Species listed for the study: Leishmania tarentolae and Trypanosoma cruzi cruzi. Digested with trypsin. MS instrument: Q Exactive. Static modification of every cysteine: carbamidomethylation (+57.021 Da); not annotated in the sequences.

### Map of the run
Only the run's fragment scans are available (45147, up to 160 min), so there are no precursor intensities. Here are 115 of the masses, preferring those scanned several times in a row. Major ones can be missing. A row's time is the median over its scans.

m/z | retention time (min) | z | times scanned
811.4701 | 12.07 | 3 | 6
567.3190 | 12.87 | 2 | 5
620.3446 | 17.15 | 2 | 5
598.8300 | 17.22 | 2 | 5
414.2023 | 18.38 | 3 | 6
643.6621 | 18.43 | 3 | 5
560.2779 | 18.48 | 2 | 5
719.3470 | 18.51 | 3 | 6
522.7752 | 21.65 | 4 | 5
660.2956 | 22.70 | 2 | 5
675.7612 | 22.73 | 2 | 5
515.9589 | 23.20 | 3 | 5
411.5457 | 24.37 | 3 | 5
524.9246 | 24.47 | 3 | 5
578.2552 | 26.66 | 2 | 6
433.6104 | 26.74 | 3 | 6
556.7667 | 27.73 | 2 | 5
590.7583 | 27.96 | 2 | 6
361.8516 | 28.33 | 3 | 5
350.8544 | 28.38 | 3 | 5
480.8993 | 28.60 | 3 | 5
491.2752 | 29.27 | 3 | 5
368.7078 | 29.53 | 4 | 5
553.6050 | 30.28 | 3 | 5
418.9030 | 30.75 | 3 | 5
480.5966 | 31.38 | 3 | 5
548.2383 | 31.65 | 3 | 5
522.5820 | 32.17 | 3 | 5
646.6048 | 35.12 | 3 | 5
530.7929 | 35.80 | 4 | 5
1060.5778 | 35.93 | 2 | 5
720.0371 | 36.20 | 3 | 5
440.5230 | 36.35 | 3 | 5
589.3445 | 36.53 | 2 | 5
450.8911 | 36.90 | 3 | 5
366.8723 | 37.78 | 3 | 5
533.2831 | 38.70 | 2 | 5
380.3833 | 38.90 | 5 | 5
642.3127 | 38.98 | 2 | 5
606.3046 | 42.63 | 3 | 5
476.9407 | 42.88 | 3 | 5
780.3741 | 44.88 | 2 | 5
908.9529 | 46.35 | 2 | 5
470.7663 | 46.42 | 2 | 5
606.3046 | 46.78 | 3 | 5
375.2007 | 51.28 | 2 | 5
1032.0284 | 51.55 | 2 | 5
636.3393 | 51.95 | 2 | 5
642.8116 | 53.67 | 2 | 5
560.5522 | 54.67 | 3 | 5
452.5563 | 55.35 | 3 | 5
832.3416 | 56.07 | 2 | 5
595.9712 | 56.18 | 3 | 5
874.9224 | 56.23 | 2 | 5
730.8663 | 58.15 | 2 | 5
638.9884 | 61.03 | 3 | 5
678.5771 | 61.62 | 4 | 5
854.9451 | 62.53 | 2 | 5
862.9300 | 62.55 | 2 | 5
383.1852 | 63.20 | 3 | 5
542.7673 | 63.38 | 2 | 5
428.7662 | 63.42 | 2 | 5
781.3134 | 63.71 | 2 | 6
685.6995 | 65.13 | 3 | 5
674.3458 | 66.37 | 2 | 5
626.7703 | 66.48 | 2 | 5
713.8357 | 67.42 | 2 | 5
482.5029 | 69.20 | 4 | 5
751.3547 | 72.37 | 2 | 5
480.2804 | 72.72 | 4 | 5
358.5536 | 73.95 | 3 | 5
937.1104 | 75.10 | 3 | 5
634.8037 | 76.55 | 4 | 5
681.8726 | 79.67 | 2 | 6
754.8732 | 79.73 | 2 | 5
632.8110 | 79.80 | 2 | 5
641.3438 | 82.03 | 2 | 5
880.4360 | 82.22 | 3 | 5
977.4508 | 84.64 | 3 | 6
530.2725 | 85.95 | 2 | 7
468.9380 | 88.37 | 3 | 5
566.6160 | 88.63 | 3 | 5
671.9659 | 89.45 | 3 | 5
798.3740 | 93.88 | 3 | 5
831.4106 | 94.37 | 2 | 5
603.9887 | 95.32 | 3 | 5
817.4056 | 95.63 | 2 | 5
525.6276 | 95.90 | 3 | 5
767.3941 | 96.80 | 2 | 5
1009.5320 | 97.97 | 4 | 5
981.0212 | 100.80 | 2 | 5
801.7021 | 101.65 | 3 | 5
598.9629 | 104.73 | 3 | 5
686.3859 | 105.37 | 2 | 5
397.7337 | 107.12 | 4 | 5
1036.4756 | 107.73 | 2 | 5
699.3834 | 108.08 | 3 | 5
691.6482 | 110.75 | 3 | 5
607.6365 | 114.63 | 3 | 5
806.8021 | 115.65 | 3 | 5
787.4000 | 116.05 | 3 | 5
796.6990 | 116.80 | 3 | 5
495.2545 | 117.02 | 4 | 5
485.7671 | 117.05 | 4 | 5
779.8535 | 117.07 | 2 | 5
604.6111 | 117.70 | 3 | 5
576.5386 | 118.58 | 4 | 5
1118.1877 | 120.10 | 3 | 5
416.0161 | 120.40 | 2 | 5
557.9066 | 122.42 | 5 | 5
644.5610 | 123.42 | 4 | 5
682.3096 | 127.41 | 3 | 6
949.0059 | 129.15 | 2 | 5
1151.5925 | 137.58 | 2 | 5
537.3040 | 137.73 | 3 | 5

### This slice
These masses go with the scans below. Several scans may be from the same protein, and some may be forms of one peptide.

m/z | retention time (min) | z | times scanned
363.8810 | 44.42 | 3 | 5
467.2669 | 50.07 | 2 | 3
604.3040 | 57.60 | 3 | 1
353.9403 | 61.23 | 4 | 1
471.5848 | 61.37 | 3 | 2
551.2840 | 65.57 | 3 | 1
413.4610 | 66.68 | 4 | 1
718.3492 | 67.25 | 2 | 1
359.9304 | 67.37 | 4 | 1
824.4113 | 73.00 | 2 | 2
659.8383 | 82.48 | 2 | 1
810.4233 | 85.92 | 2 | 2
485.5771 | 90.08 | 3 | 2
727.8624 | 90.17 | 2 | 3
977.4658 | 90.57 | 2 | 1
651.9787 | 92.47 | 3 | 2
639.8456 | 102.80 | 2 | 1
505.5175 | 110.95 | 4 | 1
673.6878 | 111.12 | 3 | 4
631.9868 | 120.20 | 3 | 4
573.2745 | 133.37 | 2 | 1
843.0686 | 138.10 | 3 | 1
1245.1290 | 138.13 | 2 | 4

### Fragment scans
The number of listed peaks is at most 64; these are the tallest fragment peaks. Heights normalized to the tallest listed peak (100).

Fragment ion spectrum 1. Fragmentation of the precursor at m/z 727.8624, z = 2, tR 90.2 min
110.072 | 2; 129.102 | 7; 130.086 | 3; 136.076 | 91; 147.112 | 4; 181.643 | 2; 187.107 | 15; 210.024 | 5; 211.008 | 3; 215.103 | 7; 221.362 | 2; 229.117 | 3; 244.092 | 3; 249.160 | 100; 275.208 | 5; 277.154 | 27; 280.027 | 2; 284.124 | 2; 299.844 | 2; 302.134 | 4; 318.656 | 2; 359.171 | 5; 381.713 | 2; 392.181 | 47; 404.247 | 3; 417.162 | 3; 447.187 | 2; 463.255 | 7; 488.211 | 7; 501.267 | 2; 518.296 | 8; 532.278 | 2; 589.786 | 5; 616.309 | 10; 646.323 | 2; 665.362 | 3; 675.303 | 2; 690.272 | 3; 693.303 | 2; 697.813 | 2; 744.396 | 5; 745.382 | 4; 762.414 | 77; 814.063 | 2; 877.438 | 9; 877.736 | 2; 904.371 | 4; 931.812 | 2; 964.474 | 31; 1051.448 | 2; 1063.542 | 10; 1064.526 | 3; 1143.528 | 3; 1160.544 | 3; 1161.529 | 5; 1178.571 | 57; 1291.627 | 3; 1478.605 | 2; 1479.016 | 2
Assignment: YIDVSDPFNEKK
Probability correct: 0.99
Source protein: Uncharacterized protein (C3747_136g108, A0A2V2W9E3, Trypanosoma cruzi)
Fragment assignments:
| m/z | ion |
|---|---|
| 129.102 | y1-H2O |
| 130.086 | y1-NH3 |
| 136.076 | imm. Y |
| 147.112 | y1 |
| 187.107 | int. VS |
| 215.103 | int. DV |
| 229.117 | int. ID |
| 244.092 | int. NE |
| 249.160 | a2 |
| 275.208 | y2 |
| 277.154 | b2 |
| 284.124 | int. DVS-H2O |
| 302.134 | int. DVS |
| 359.171 | int. PFN |
| 381.713 | y6^2+ |
| 392.181 | b3 |
| 404.247 | y3 |
| 417.162 | int. DVSD |
| 447.187 | int. SDPF |
| 488.211 | int. PFNE |
| 501.267 | y4-NH3 |
| 518.296 | y4 |
| 532.278 | y9^2+ |
| 589.786 | y10^2+ |
| 616.309 | int. PFNEK |
| 646.323 | y11^2+ |
| 665.362 | y5 |
| 675.303 | b6-H2O |
| 693.303 | b6 |
| 744.396 | y6-H2O |
| 745.382 | y6-NH3 |
| 762.414 | y6 |
| 877.438 | y7 |
| 964.474 | y8 |
| 1063.542 | y9 |
| 1160.544 | y10-H2O |
| 1161.529 | y10-NH3 |
| 1178.571 | y10 |

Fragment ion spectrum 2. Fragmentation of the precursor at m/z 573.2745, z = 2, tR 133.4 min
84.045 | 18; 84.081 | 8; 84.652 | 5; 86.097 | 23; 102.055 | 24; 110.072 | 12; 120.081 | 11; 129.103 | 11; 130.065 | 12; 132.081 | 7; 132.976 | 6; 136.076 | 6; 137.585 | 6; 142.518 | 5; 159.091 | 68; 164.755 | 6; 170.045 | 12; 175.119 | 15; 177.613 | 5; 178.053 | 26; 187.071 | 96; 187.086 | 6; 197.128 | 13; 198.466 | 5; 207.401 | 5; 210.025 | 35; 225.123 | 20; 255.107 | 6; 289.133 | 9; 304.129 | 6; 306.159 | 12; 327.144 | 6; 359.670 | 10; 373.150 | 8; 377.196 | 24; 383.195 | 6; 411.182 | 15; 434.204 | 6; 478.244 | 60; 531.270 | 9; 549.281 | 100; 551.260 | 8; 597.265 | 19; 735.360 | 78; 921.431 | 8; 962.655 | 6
Assignment: [Gln->pyro-Glu]-QLGEWATAMR
Probability correct: 0.99
Source protein: Uncharacterized protein (C3747_136g108, A0A2V2W9E3, Trypanosoma cruzi)
Fragment assignments:
| m/z | ion |
|---|---|
| 84.045 | a1 |
| 86.097 | imm. L/I |
| 102.055 | imm. E |
| 159.091 | imm. W |
| 175.119 | y1 |
| 187.071 | int. GE |
| 197.128 | a2 |
| 225.123 | b2 |
| 289.133 | y2-NH3 |
| 306.159 | y2 |
| 359.670 | y6-NH3^2+ |
| 373.150 | int. GEW |
| 377.196 | y3 |
| 411.182 | b4 |
| 478.244 | y4 |
| 531.270 | y5-H2O |
| 549.281 | y5 |
| 597.265 | b5 |
| 735.360 | y6 |
| 921.431 | y8 |

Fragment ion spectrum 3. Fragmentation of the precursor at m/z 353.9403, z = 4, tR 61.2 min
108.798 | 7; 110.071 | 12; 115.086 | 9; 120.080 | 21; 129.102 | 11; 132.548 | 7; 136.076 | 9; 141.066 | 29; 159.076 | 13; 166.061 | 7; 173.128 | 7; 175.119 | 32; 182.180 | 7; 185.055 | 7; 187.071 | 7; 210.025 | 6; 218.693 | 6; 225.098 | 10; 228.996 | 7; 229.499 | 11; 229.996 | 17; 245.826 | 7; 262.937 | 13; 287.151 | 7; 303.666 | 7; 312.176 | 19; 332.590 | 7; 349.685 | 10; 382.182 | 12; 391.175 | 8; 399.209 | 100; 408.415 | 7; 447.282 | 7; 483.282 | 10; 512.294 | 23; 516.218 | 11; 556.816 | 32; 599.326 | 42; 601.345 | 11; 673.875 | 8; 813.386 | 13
Assignment: ADNFRPLSISHR
Probability correct: 0.99
Source protein: Uncharacterized protein (C3747_136g108, A0A2V2W9E3, Trypanosoma cruzi)
Fragment assignments:
| m/z | ion |
|---|---|
| 110.071 | imm. H |
| 120.080 | imm. F |
| 159.076 | a2 |
| 175.119 | y1 |
| 187.071 | b2 |
| 225.098 | int. SH |
| 312.176 | y2 |
| 349.685 | precursor-NH3^4+ |
| 382.182 | y3-NH3 |
| 399.209 | y3 |
| 483.282 | y8^2+ |
| 512.294 | y4 |
| 556.816 | y9^2+ |
| 599.326 | y5 |

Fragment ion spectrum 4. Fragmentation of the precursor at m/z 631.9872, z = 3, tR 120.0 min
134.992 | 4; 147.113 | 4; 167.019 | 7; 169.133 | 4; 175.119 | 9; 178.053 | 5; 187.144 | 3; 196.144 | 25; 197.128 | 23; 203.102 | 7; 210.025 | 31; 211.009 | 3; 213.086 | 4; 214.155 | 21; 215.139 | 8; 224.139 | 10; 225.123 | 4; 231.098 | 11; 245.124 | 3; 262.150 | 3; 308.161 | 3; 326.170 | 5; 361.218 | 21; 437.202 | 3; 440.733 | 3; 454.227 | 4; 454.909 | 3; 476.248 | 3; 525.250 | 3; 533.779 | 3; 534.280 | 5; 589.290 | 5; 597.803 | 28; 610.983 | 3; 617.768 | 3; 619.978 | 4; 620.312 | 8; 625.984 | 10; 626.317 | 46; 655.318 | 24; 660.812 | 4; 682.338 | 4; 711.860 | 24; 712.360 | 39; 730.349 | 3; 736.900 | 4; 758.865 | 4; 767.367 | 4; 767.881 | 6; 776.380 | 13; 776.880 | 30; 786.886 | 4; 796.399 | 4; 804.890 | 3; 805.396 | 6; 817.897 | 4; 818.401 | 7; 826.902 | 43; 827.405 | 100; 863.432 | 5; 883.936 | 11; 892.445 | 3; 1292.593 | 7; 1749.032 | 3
Assignment: QITEIDQWTRFDVSR
Probability correct: 0.99
Source protein: Uncharacterized protein (C3747_136g108, A0A2V2W9E3, Trypanosoma cruzi)
Fragment assignments:
| m/z | ion |
|---|---|
| 175.119 | y1 |
| 187.144 | int. IT-CO |
| 197.128 | int. IT-H2O |
| 203.102 | int. TE-CO |
| 213.086 | int. TE-H2O |
| 214.155 | a2 |
| 215.139 | int. IT |
| 224.139 | b2-H2O |
| 225.123 | b2-NH3 |
| 231.098 | int. TE |
| 245.124 | y2-NH3 |
| 262.150 | y2 |
| 326.170 | b3-NH3 |
| 361.218 | y3 |
| 440.733 | y7^2+ |
| 454.227 | b4-H2O |
| 476.248 | y4 |
| 533.779 | y8^2+ |
| 589.290 | y9-NH3^2+ |
| 597.803 | y9^2+ |
| 625.984 | precursor-H2O^3+ |
| 626.317 | precursor-NH3^3+ |
| 655.318 | y10^2+ |
| 682.338 | b6-H2O |
| 711.860 | y11^2+ |
| 712.360 | y11^2+ isotope |
| 758.865 | b12-NH3^2+ |
| 767.367 | b12^2+ |
| 776.380 | y12^2+ |
| 817.897 | y13-H2O^2+ |
| 818.401 | y13-NH3^2+ |
| 826.902 | y13^2+ |
| 863.432 | y7-NH3 |
| 1292.593 | y10-NH3 |

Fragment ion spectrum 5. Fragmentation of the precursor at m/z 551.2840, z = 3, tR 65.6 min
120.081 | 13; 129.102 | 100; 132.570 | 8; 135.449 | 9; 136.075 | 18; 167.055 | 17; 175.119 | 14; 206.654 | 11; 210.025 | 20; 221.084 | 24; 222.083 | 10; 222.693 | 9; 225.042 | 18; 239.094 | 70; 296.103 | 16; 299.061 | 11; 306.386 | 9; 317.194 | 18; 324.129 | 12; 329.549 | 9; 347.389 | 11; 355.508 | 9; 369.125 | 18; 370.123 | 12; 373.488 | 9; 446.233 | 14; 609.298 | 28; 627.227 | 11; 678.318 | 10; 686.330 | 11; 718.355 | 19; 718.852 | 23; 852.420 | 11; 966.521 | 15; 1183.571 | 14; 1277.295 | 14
Assignment: SKGEHFLDKYEAAR isolated at M+1
Probability correct: 0.90
Source protein: Uncharacterized protein (C3747_136g108, A0A2V2W9E3, Trypanosoma cruzi)
Fragment assignments:
| m/z | ion |
|---|---|
| 120.081 | imm. F |
| 136.075 | imm. Y |
| 175.119 | y1 |
| 317.194 | y3 |
| 324.129 | int. GEH |
| 446.233 | y4 |
| 609.298 | y5 |
| 686.330 | b6 |
| 718.355 | y12^2+ |
| 718.852 | y12^2+ isotope |
| 852.420 | y7 |

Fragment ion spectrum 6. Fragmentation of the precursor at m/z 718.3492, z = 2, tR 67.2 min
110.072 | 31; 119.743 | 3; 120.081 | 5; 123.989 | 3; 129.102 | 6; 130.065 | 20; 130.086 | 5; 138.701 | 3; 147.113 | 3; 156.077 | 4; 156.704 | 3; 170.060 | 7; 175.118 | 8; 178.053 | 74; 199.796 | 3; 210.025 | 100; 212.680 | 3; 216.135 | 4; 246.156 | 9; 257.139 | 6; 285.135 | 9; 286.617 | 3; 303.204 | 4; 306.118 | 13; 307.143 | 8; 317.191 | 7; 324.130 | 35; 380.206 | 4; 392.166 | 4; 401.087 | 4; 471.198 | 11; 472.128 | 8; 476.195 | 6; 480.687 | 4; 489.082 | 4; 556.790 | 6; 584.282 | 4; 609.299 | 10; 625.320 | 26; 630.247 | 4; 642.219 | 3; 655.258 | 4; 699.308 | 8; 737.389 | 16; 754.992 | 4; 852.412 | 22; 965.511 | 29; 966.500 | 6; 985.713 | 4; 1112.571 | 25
Assignment: GEHFLDKYEAAR
Probability correct: 0.99
Source protein: Uncharacterized protein (C3747_136g108, A0A2V2W9E3, Trypanosoma cruzi)
Fragment assignments:
| m/z | ion |
|---|---|
| 110.072 | imm. H |
| 120.081 | imm. F |
| 175.118 | y1 |
| 246.156 | y2 |
| 257.139 | int. HF-CO |
| 285.135 | int. HF |
| 306.118 | b3-H2O |
| 317.191 | y3 |
| 324.130 | b3 |
| 471.198 | b4 |
| 556.790 | y9^2+ |
| 584.282 | b5 |
| 609.299 | y5 |
| 625.320 | y10^2+ |
| 699.308 | b6 |
| 737.389 | y6 |
| 852.412 | y7 |
| 965.511 | y8 |
| 1112.571 | y9 |

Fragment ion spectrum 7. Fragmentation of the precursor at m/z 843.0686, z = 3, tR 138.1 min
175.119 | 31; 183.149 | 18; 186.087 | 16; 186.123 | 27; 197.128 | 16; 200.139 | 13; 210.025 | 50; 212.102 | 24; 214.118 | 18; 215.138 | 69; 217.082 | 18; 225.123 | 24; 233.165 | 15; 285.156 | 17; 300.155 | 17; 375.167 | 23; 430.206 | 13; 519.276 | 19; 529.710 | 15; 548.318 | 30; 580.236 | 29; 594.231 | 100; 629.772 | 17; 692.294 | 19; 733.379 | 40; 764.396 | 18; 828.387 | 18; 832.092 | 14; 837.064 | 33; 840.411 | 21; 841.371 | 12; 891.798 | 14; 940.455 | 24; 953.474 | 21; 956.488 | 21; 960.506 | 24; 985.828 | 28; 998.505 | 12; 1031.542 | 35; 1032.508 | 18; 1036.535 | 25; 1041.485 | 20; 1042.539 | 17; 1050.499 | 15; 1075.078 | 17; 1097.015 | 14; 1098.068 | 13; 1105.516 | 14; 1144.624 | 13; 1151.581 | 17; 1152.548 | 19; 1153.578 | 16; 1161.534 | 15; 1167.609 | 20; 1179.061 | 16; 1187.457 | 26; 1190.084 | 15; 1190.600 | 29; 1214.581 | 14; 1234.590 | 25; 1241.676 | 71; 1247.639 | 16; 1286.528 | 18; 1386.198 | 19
Assignment: VAFQSDGSVEEVPLANIMIWQR and a calcium ion in place of two protons (+37.947 Da), position not fixed by the fragments
Probability correct: 0.90
Source protein: Uncharacterized protein (C3747_136g108, A0A2V2W9E3, Trypanosoma cruzi)
Fragment assignments:
| m/z | ion |
|---|---|
| 175.119 | y1 |
| 733.379 | y5 |
| 837.064 | precursor-H2O^3+ |
| 940.455 | y16^2+ |
| 960.506 | y7 |
| 1031.542 | y8 |
| 1041.485 | y18^2+ |
| 1097.015 | y19-NH3^2+ |
| 1105.516 | y19^2+ |
| 1144.624 | y9 |
| 1179.061 | y20^2+ |
| 1187.457 | b11 |
| 1214.581 | y21^2+ |
| 1241.676 | y10 |
| 1286.528 | b12 |

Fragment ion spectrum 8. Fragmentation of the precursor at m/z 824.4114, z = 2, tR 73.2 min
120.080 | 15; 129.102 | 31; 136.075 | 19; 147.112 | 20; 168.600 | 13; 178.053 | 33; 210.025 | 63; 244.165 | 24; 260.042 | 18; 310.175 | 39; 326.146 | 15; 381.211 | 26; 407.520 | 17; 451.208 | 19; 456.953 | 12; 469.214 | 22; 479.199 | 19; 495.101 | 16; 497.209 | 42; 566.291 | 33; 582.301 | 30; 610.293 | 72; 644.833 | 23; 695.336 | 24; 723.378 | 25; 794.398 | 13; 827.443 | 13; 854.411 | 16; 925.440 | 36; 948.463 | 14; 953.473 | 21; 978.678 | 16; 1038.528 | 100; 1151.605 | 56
Assignment: GNTSHIIMVEGQAYK
Probability correct: 0.99
Source protein: Uncharacterized protein (C3747_136g108, A0A2V2W9E3, Trypanosoma cruzi)
Fragment assignments:
| m/z | ion |
|---|---|
| 129.102 | y1-H2O |
| 136.075 | imm. Y |
| 147.112 | y1 |
| 310.175 | y2 |
| 326.146 | int. TSH |
| 381.211 | y3 |
| 469.214 | a5 |
| 479.199 | b5-H2O |
| 497.209 | b5 |
| 566.291 | y5 |
| 582.301 | a6 |
| 610.293 | b6 |
| 644.833 | y11^2+ |
| 695.336 | y6 |
| 723.378 | b7 |
| 794.398 | y7 |
| 854.411 | b8 |
| 925.440 | y8 |
| 953.473 | b9 |
| 1038.528 | y9 |
| 1151.605 | y10 |

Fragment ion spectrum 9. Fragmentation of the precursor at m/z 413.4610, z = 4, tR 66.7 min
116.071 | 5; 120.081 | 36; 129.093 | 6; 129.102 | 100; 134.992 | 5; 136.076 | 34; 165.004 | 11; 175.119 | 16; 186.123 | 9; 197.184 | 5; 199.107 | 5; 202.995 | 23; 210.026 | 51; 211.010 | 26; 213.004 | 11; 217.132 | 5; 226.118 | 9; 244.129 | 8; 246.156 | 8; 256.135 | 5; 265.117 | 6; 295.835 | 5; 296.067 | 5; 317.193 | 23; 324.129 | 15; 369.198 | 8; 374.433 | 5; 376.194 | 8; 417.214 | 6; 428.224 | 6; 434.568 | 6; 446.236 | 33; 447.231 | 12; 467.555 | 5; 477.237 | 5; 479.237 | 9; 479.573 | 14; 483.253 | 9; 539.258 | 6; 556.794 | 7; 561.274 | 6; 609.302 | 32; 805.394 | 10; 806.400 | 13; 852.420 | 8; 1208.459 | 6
Compared with scan 6, the neutral mass is about 215.13 Da heavier. The peaks in common include scan 6's y1, y2, y3, y5, y7 and y9^2+. Moved by the same mass: that scan's b3 to 539.258 (b5 here).
Assignment: SKGEHFLDKYEAAR
Probability correct: 0.99
Source protein: Uncharacterized protein (C3747_136g108, A0A2V2W9E3, Trypanosoma cruzi)
Fragment assignments:
| m/z | ion |
|---|---|
| 120.081 | imm. F |
| 136.076 | imm. Y |
| 175.119 | y1 |
| 199.107 | b2-NH3 |
| 246.156 | y2 |
| 317.193 | y3 |
| 324.129 | int. GEH |
| 369.198 | y6^2+ |
| 417.214 | y10^3+ |
| 428.224 | y4-H2O |
| 446.236 | y4 |
| 479.237 | y12^3+ |
| 479.573 | y12^3+ isotope |
| 483.253 | y8^2+ |
| 539.258 | b5 |
| 556.794 | y9^2+ |
| 609.302 | y5 |
| 852.420 | y7 |

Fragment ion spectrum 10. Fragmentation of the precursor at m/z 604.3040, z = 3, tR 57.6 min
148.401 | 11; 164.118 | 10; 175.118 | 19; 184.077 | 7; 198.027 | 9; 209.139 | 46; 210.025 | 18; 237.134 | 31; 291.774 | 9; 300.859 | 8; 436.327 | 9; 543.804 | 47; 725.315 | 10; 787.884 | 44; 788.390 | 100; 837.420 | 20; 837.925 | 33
Assignment: HVGMNAN[Deamidated]GSRIVSSPQR
Probability correct: 0.85
Source protein: Uncharacterized protein (C3747_136g108, A0A2V2W9E3, Trypanosoma cruzi)
Fragment assignments:
| m/z | ion |
|---|---|
| 175.118 | y1 |
| 209.139 | a2 |
| 237.134 | b2 |
| 543.804 | y10^2+ |
| 787.884 | y15^2+ |
| 837.420 | y16^2+ |
| 837.925 | y16^2+ isotope |

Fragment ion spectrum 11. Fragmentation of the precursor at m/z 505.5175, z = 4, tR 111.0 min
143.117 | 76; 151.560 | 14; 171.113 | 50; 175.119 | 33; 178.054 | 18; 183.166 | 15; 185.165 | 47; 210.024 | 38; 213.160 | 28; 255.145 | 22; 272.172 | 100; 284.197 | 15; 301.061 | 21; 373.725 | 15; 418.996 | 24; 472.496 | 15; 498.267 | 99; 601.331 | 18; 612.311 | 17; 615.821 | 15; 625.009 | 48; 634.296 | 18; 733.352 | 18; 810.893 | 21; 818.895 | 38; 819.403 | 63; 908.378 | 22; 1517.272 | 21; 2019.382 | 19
Assignment: AVIVAYDRQPFFNPEPR
Probability correct: 0.90
Source protein: Uncharacterized protein (C3747_136g108, A0A2V2W9E3, Trypanosoma cruzi)
Fragment assignments:
| m/z | ion |
|---|---|
| 143.117 | a2 |
| 171.113 | b2 |
| 175.119 | y1 |
| 185.165 | int. VI-CO |
| 213.160 | int. VI |
| 255.145 | y2-NH3 |
| 272.172 | y2 |
| 284.197 | b3 |
| 498.267 | y4 |
| 612.311 | y5 |
| 818.895 | y13^2+ |
| 819.403 | y13^2+ isotope |

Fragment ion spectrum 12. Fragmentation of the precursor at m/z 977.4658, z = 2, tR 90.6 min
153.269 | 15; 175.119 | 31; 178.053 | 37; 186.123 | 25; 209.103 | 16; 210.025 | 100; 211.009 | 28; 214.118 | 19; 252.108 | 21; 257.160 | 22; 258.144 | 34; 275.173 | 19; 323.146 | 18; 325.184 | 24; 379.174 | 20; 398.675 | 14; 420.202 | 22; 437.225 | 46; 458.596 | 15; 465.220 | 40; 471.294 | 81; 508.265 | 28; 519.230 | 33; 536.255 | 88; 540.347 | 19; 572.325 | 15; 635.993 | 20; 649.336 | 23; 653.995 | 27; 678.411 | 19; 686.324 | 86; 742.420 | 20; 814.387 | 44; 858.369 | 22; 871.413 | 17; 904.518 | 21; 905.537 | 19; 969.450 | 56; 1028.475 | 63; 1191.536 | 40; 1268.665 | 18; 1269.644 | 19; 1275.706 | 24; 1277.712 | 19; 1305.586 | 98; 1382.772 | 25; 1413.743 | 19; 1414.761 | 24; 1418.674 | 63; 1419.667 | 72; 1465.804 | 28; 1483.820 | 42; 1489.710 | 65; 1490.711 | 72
Assignment: NVNHALNYGIGDYAYNR
Probability correct: 0.50
Next best: NVNHAINYGIGDYAYNR - 0.50
The sequence fits with Ile and with Leu.
Source protein: Uncharacterized protein (C3747_136g108, A0A2V2W9E3, Trypanosoma cruzi)
Fragment assignments (first sequence):
| m/z | ion |
|---|---|
| 175.119 | y1 |
| 186.123 | a2 |
| 214.118 | b2 |
| 323.146 | int. NHA |
| 437.225 | a4 |
| 465.220 | b4 |
| 508.265 | a5 |
| 519.230 | b5-NH3 |
| 536.255 | b5 |
| 649.336 | b6 |
| 686.324 | y5 |
| 858.369 | y7 |
| 1028.475 | y9 |
| 1191.536 | y10 |
| 1305.586 | y11 |
| 1418.674 | y12 |
| 1419.667 | y12 isotope |
| 1489.710 | y13 |
| 1490.711 | y13 isotope |

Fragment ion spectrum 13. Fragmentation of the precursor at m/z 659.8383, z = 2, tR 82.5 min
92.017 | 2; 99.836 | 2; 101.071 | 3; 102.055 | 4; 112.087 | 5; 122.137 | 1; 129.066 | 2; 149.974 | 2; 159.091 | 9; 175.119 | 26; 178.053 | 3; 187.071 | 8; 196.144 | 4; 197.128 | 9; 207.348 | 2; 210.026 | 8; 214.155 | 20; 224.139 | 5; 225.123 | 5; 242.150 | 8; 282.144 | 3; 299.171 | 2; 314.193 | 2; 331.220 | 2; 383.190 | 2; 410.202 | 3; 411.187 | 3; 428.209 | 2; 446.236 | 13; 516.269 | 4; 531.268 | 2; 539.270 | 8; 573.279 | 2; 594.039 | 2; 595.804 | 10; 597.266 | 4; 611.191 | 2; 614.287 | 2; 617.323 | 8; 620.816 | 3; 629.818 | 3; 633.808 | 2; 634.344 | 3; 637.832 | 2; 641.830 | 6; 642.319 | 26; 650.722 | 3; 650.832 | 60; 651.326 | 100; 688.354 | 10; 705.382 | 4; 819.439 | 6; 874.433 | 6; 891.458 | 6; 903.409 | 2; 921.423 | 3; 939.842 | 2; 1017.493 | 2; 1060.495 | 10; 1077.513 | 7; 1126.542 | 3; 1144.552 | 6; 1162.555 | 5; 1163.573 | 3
Assignment: QLGEWATAMRR
Probability correct: 0.99
Source protein: Uncharacterized protein (C3747_136g108, A0A2V2W9E3, Trypanosoma cruzi)
Fragment assignments:
| m/z | ion |
|---|---|
| 101.071 | a1 |
| 102.055 | imm. E |
| 112.087 | imm. R-NH3 |
| 159.091 | imm. W |
| 175.119 | y1 |
| 187.071 | int. GE |
| 214.155 | a2 |
| 224.139 | b2-H2O |
| 225.123 | b2-NH3 |
| 242.150 | b2 |
| 282.144 | b3-NH3 |
| 299.171 | b3 |
| 314.193 | y2-NH3 |
| 331.220 | y2 |
| 410.202 | b4-H2O |
| 411.187 | b4-NH3 |
| 428.209 | b4 |
| 446.236 | y7^2+ |
| 516.269 | y4-NH3 |
| 539.270 | y9^2+ |
| 595.804 | y10^2+ |
| 597.266 | b5-NH3 |
| 614.287 | b5 |
| 617.323 | y5-NH3 |
| 634.344 | y5 |
| 650.832 | precursor-H2O^2+ |
| 651.326 | precursor-NH3^2+ |
| 688.354 | y6-NH3 |
| 705.382 | y6 |
| 874.433 | y7-NH3 |
| 891.458 | y7 |
| 1060.495 | y9-NH3 |
| 1077.513 | y9 |
| 1126.542 | b10-H2O |
| 1144.552 | b10 |

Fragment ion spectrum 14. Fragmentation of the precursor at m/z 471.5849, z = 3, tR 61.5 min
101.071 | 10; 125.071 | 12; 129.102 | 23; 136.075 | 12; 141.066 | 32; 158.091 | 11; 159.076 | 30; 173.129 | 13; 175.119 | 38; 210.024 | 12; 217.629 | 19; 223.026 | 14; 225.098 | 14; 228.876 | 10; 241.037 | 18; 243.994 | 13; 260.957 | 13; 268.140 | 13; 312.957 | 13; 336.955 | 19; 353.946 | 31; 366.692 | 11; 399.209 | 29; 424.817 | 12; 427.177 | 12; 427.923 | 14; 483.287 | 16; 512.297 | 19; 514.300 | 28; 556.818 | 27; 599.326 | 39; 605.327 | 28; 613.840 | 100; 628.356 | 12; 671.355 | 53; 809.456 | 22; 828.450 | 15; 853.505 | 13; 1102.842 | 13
The same neutral mass as scan 3, in a different charge state and at about the same time. Shared peaks include scan 3's y1, y3, y4, y5, y8^2+ and y9^2+.
Assignment: ADNFRPLSISHR
Probability correct: 0.99
Source protein: Uncharacterized protein (C3747_136g108, A0A2V2W9E3, Trypanosoma cruzi)
Fragment assignments:
| m/z | ion |
|---|---|
| 158.091 | y1-NH3 |
| 159.076 | a2 |
| 175.119 | y1 |
| 225.098 | int. SH |
| 399.209 | y3 |
| 483.287 | y8^2+ |
| 512.297 | y4 |
| 556.818 | y9^2+ |
| 599.326 | y5 |
| 605.327 | y10-NH3^2+ |
| 613.840 | y10^2+ |
| 671.355 | y11^2+ |
| 809.456 | y7 |

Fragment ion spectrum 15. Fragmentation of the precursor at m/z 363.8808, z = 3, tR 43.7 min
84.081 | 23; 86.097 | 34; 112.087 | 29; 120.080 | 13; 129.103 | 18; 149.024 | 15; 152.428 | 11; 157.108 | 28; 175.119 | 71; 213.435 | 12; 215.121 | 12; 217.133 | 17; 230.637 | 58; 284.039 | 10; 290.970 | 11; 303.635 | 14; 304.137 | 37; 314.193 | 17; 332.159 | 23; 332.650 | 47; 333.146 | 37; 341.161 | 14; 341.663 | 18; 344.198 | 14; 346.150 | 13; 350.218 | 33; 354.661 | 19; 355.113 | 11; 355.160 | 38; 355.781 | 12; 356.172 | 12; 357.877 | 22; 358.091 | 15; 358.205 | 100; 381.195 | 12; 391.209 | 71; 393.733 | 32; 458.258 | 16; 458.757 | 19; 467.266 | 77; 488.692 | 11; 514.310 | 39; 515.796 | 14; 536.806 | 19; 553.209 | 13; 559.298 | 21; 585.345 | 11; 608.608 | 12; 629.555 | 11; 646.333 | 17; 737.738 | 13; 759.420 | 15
Assignment: RFSPASLRR
Probability correct: 0.99
Source protein: Uncharacterized protein (C3747_136g108, A0A2V2W9E3, Trypanosoma cruzi)
Fragment assignments:
| m/z | ion |
|---|---|
| 86.097 | imm. L/I |
| 112.087 | imm. R-NH3 |
| 120.080 | imm. F |
| 157.108 | y1-H2O |
| 175.119 | y1 |
| 314.193 | y2-NH3 |
| 332.159 | int. FSP |
| 350.218 | y6^2+ |
| 357.877 | precursor-H2O^3+ |
| 358.205 | precursor-NH3^3+ |
| 391.209 | b3 |
| 393.733 | y7^2+ |
| 458.258 | b8^2+ |
| 458.757 | y8-NH3^2+ |
| 467.266 | y8^2+ |
| 514.310 | y4-NH3 |
| 559.298 | b5 |
| 585.345 | y5-NH3 |
| 646.333 | b6 |
| 759.420 | b7 |

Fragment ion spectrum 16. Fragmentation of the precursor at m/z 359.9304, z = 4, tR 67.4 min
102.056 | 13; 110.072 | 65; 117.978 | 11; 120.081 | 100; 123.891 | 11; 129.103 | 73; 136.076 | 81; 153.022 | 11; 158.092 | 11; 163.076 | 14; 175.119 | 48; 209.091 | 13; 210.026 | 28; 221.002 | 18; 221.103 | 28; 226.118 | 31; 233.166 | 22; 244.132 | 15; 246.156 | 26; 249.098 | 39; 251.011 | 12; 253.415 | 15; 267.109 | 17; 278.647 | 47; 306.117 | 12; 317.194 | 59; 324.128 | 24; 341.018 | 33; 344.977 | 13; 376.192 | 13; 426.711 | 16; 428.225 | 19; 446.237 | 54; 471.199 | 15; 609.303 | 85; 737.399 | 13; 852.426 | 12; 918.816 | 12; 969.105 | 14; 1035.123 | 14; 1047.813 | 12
Assignment: GEHFLDKYEAAR isolated at M+1
Probability correct: 0.99
Source protein: Uncharacterized protein (C3747_136g108, A0A2V2W9E3, Trypanosoma cruzi)
Fragment assignments:
| m/z | ion |
|---|---|
| 102.056 | imm. E |
| 110.072 | imm. H |
| 120.081 | imm. F |
| 136.076 | imm. Y |
| 158.092 | y1-NH3 |
| 175.119 | y1 |
| 244.132 | int. DK |
| 246.156 | y2 |
| 249.098 | int. EH-H2O |
| 267.109 | int. EH |
| 306.117 | b3-H2O |
| 317.194 | y3 |
| 324.128 | b3 |
| 426.711 | y7^2+ |
| 428.225 | y4-H2O |
| 446.237 | y4 |
| 471.199 | b4 |
| 609.303 | y5 |
| 737.399 | y6 |
| 852.426 | y7 |

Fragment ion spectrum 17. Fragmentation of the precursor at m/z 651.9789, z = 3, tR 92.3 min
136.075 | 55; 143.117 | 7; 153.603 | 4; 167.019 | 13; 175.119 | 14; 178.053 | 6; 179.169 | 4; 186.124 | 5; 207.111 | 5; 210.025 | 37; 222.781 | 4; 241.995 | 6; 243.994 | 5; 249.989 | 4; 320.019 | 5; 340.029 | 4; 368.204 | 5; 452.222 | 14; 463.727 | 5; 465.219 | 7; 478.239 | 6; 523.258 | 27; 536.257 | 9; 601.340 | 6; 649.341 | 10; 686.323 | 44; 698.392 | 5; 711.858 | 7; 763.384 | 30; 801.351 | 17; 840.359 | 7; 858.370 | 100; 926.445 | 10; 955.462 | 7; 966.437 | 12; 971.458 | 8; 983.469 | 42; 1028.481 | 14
Assignment: NVNHALNYGIGDYAYNR
Probability correct: 0.50
Next best: NVNHAINYGIGDYAYNR - 0.50
The sequence fits with Ile and with Leu.
Source protein: Uncharacterized protein (C3747_136g108, A0A2V2W9E3, Trypanosoma cruzi)
Fragment assignments (first sequence):
| m/z | ion |
|---|---|
| 136.075 | imm. Y |
| 175.119 | y1 |
| 186.124 | a2 |
| 452.222 | y3 |
| 463.727 | b8^2+ |
| 465.219 | b4 |
| 523.258 | y4 |
| 536.257 | b5 |
| 649.341 | b6 |
| 686.323 | y5 |
| 763.384 | b7 |
| 801.351 | y6 |
| 840.359 | y7-H2O |
| 858.370 | y7 |
| 926.445 | b8 |
| 966.437 | b9-NH3 |
| 971.458 | y8 |
| 983.469 | b9 |
| 1028.481 | y9 |

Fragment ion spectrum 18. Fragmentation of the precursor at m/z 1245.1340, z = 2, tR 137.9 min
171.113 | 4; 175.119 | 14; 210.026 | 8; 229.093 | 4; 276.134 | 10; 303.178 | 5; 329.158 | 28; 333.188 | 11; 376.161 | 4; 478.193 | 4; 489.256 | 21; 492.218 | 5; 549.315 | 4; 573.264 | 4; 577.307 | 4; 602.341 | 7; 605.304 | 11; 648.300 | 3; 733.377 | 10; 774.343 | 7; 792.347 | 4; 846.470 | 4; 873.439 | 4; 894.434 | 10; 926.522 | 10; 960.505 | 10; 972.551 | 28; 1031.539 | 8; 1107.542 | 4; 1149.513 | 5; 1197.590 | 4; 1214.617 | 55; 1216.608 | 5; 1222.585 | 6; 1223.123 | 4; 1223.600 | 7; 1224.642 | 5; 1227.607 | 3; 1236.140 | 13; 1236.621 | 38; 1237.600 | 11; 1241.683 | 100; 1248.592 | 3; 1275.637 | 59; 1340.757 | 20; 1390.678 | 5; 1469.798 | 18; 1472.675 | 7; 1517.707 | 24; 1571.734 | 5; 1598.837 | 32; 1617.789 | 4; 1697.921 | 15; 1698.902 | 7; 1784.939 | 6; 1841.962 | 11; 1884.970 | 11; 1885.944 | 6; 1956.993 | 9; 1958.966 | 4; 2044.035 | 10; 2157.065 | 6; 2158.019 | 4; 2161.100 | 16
Against scan 7, the neutral mass is about 37.93 Da lighter. The peaks in common include that scan's y1, y5, y7, y8 and y10. Shifted by that mass: scan 7's b11 to 1149.513, b12 to 1248.592.
Assignment: VAFQSDGSVEEVPLANIMIWQR
Probability correct: 0.99
Source protein: Uncharacterized protein (C3747_136g108, A0A2V2W9E3, Trypanosoma cruzi)
Fragment assignments:
| m/z | ion |
|---|---|
| 171.113 | b2 |
| 175.119 | y1 |
| 276.134 | int. FQ |
| 303.178 | y2 |
| 478.193 | int. FQSD |
| 489.256 | y3 |
| 602.341 | y4 |
| 648.300 | b6 |
| 733.377 | y5 |
| 774.343 | b8-H2O |
| 792.347 | b8 |
| 846.470 | y6 |
| 960.505 | y7 |
| 1031.539 | y8 |
| 1149.513 | b11 |
| 1224.642 | y10-NH3 |
| 1236.140 | precursor-H2O^2+ |
| 1236.621 | precursor-NH3^2+ |
| 1241.683 | y10 |
| 1248.592 | b12 |
| 1340.757 | y11 |
| 1469.798 | y12 |
| 1598.837 | y13 |
| 1697.921 | y14 |
| 1784.939 | y15 |
| 1841.962 | y16 |
| 1956.993 | y17 |
| 2044.035 | y18 |
Apparently also in the isolation window: RGDYIPGLQVDGMDVLAVQEGTR (2+), giving b3 329.158, y3 333.188, b4 492.218, b5 605.304, y9 972.551, b11 1214.617, y12 1275.637, b14 1517.707, y15 1617.789, b20 2157.065, y20 2161.100

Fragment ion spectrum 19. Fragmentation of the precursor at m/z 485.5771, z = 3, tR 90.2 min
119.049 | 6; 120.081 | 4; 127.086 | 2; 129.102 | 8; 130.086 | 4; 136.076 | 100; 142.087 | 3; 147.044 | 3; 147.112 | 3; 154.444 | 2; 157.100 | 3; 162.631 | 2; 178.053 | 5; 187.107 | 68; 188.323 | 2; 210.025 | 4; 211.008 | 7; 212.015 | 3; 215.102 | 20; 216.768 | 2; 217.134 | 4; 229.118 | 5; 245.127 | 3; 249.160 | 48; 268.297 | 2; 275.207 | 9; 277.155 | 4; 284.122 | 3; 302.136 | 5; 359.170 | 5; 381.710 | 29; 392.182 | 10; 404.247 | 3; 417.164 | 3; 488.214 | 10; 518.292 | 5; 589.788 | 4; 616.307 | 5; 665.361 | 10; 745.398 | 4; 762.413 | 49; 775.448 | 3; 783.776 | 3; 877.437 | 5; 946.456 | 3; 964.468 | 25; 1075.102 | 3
Same neutral mass as scan 1, at another charge and at about the same time. Shared peaks include scan 1's y3, y4, y5, y6, y6^2+, y7, y8 and y10^2+.
Assignment: YIDVSDPFNEKK
Probability correct: 0.99
Source protein: Uncharacterized protein (C3747_136g108, A0A2V2W9E3, Trypanosoma cruzi)
Fragment assignments:
| m/z | ion |
|---|---|
| 120.081 | imm. F |
| 129.102 | y1-H2O |
| 130.086 | y1-NH3 |
| 136.076 | imm. Y |
| 147.112 | y1 |
| 187.107 | int. VS |
| 215.102 | int. DV |
| 217.134 | int. PF-CO |
| 229.118 | int. ID |
| 245.127 | int. PF |
| 249.160 | a2 |
| 275.207 | y2 |
| 277.155 | b2 |
| 284.122 | int. DVS-H2O |
| 302.136 | int. DVS |
| 359.170 | int. PFN |
| 381.710 | y6^2+ |
| 392.182 | b3 |
| 404.247 | y3 |
| 488.214 | int. PFNE |
| 518.292 | y4 |
| 589.788 | y10^2+ |
| 616.307 | int. PFNEK |
| 665.361 | y5 |
| 762.413 | y6 |
| 877.437 | y7 |
| 946.456 | y8-H2O |
| 964.468 | y8 |

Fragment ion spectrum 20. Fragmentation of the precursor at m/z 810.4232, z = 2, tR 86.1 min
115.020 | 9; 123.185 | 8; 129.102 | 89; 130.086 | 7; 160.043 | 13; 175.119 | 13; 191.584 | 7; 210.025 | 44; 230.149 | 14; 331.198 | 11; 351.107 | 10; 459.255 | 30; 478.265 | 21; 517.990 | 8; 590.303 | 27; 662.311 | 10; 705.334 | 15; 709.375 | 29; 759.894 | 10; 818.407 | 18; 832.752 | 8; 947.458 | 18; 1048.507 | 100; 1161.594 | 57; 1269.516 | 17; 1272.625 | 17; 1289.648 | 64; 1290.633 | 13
Assignment: TTKQITEIDQWTR
Probability correct: 0.99
Source protein: Uncharacterized protein (C3747_136g108, A0A2V2W9E3, Trypanosoma cruzi)
Fragment assignments:
| m/z | ion |
|---|---|
| 175.119 | y1 |
| 230.149 | int. TK |
| 331.198 | b3 |
| 459.255 | b4 |
| 590.303 | y4 |
| 705.334 | y5 |
| 709.375 | y11^2+ |
| 759.894 | y12^2+ |
| 818.407 | y6 |
| 947.458 | y7 |
| 1048.507 | y8 |
| 1161.594 | y9 |
| 1272.625 | y10-NH3 |
| 1289.648 | y10 |

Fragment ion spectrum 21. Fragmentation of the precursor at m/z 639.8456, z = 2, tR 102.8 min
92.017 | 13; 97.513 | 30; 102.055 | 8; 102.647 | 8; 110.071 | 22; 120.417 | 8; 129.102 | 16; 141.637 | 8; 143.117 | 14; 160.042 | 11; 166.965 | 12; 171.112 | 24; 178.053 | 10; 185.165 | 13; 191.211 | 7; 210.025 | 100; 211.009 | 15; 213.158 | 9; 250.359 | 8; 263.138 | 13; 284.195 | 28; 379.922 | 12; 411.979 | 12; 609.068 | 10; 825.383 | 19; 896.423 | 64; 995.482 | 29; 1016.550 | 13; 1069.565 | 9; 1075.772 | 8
Assignment: AVIVAYDRQPF
Probability correct: 0.99
Source protein: Uncharacterized protein (C3747_136g108, A0A2V2W9E3, Trypanosoma cruzi)
Fragment assignments:
| m/z | ion |
|---|---|
| 143.117 | a2 |
| 171.112 | b2 |
| 263.138 | y2 |
| 284.195 | b3 |
| 825.383 | y6 |
| 896.423 | y7 |
| 995.482 | y8 |
| 1016.550 | b9 |

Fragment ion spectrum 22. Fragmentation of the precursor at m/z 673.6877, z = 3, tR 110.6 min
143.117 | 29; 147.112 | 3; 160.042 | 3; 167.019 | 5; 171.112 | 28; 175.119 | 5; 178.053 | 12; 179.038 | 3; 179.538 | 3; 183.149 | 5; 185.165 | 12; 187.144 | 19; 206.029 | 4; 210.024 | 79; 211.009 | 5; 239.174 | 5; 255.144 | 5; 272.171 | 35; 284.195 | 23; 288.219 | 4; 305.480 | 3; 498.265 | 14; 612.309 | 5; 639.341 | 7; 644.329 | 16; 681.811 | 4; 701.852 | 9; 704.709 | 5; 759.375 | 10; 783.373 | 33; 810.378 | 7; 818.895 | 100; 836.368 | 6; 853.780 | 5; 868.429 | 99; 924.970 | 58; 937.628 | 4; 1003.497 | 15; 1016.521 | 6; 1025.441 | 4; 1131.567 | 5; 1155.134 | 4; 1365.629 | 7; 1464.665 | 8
Same neutral mass as scan 11, at another charge and at about the same time. The peaks in common include scan 11's b2, b3, y1, y2, y4, y5 and y13^2+.
Assignment: AVIVAYDRQPFFNPEPR
Probability correct: 0.99
Source protein: Uncharacterized protein (C3747_136g108, A0A2V2W9E3, Trypanosoma cruzi)
Fragment assignments:
| m/z | ion |
|---|---|
| 143.117 | a2 |
| 171.112 | b2 |
| 175.119 | y1 |
| 255.144 | y2-NH3 |
| 272.171 | y2 |
| 284.195 | b3 |
| 498.265 | y4 |
| 612.309 | y5 |
| 644.329 | y10^2+ |
| 701.852 | y11^2+ |
| 759.375 | y6 |
| 783.373 | y12^2+ |
| 810.378 | y13-NH3^2+ |
| 818.895 | y13^2+ |
| 868.429 | y14^2+ |
| 924.970 | y15^2+ |
| 1003.497 | y8 |

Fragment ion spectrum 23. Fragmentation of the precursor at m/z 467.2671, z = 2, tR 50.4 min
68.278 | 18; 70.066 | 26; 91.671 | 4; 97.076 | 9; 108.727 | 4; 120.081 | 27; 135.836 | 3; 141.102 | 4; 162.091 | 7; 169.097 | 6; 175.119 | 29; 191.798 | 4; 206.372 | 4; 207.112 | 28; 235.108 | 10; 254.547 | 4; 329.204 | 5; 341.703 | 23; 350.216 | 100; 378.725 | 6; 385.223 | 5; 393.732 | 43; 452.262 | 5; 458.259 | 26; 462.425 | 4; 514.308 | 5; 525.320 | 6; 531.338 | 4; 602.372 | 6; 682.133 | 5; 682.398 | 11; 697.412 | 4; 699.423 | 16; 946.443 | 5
Relative to scan 15, the neutral mass is about 156.10 Da lighter. Shared peaks include that scan's y1, y6^2+ and y7^2+. Moved by the same mass: that scan's b3 to 235.108 (b2 here).
Assignment: FSPASLRR
Probability correct: 0.90
Source protein: Uncharacterized protein (C3747_136g108, A0A2V2W9E3, Trypanosoma cruzi)
Fragment assignments:
| m/z | ion |
|---|---|
| 70.066 | imm. P |
| 120.081 | imm. F |
| 141.102 | int. PA-CO |
| 169.097 | int. PA |
| 175.119 | y1 |
| 207.112 | a2 |
| 235.108 | b2 |
| 341.703 | y6-NH3^2+ |
| 350.216 | y6^2+ |
| 385.223 | y7-NH3^2+ |
| 393.732 | y7^2+ |
| 458.259 | precursor-H2O^2+ |
| 514.308 | y4-NH3 |
| 531.338 | y4 |
| 602.372 | y5 |
| 682.398 | y6-NH3 |
| 699.423 | y6 |

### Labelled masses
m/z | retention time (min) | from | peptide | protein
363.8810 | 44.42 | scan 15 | RFSPASLRR | Uncharacterized protein (A0A2V2W9E3)
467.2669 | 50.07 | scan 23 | FSPASLRR | Uncharacterized protein (A0A2V2W9E3)
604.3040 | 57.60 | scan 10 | HVGMNAN[Deamidated]GSRIVSSPQR | Uncharacterized protein (A0A2V2W9E3)
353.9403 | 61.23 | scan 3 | ADNFRPLSISHR | Uncharacterized protein (A0A2V2W9E3)
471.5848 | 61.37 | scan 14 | ADNFRPLSISHR | Uncharacterized protein (A0A2V2W9E3)
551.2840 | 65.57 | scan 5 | SKGEHFLDKYEAAR isolated at M+1 | Uncharacterized protein (A0A2V2W9E3)
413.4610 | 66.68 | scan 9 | SKGEHFLDKYEAAR | Uncharacterized protein (A0A2V2W9E3)
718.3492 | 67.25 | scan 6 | GEHFLDKYEAAR | Uncharacterized protein (A0A2V2W9E3)
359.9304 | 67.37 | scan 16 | GEHFLDKYEAAR isolated at M+1 | Uncharacterized protein (A0A2V2W9E3)
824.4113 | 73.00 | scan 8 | GNTSHIIMVEGQAYK | Uncharacterized protein (A0A2V2W9E3)
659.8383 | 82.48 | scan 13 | QLGEWATAMRR | Uncharacterized protein (A0A2V2W9E3)
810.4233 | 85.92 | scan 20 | TTKQITEIDQWTR | Uncharacterized protein (A0A2V2W9E3)
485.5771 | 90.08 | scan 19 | YIDVSDPFNEKK | Uncharacterized protein (A0A2V2W9E3)
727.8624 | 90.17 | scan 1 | YIDVSDPFNEKK | Uncharacterized protein (A0A2V2W9E3)
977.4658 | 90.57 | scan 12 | NVNHALNYGIGDYAYNR (I or L uncertain) | Uncharacterized protein (A0A2V2W9E3)
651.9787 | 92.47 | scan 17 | NVNHALNYGIGDYAYNR (I or L uncertain) | Uncharacterized protein (A0A2V2W9E3)
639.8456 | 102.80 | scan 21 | AVIVAYDRQPF | Uncharacterized protein (A0A2V2W9E3)
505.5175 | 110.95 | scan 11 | AVIVAYDRQPFFNPEPR | Uncharacterized protein (A0A2V2W9E3)
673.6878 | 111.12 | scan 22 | AVIVAYDRQPFFNPEPR | Uncharacterized protein (A0A2V2W9E3)
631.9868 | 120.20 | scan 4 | QITEIDQWTRFDVSR | Uncharacterized protein (A0A2V2W9E3)
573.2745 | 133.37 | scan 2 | [Gln->pyro-Glu]-QLGEWATAMR | Uncharacterized protein (A0A2V2W9E3)
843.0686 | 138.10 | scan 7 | VAFQSDGSVEEVPLANIMIWQR, carrying a calcium ion in place of two protons (+37.947 Da) at an undetermined site | Uncharacterized protein (A0A2V2W9E3)
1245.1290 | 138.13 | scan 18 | VAFQSDGSVEEVPLANIMIWQR | Uncharacterized protein (A0A2V2W9E3)

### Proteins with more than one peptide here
- Scans 1, 2, 3, 4, 5, 6, 7, 8, 9, 10, 11, 12, 13, 14, 15, 16, 17, 18, 19, 20, 21, 22 and 23: 16 peptides of Uncharacterized protein (C3747_136g108, A0A2V2W9E3, Trypanosoma cruzi). These scans cover residues 705-715, 765-779, 819-835, 877-910, 914-935, 950-984 and 995-1024 of its 1175 residues.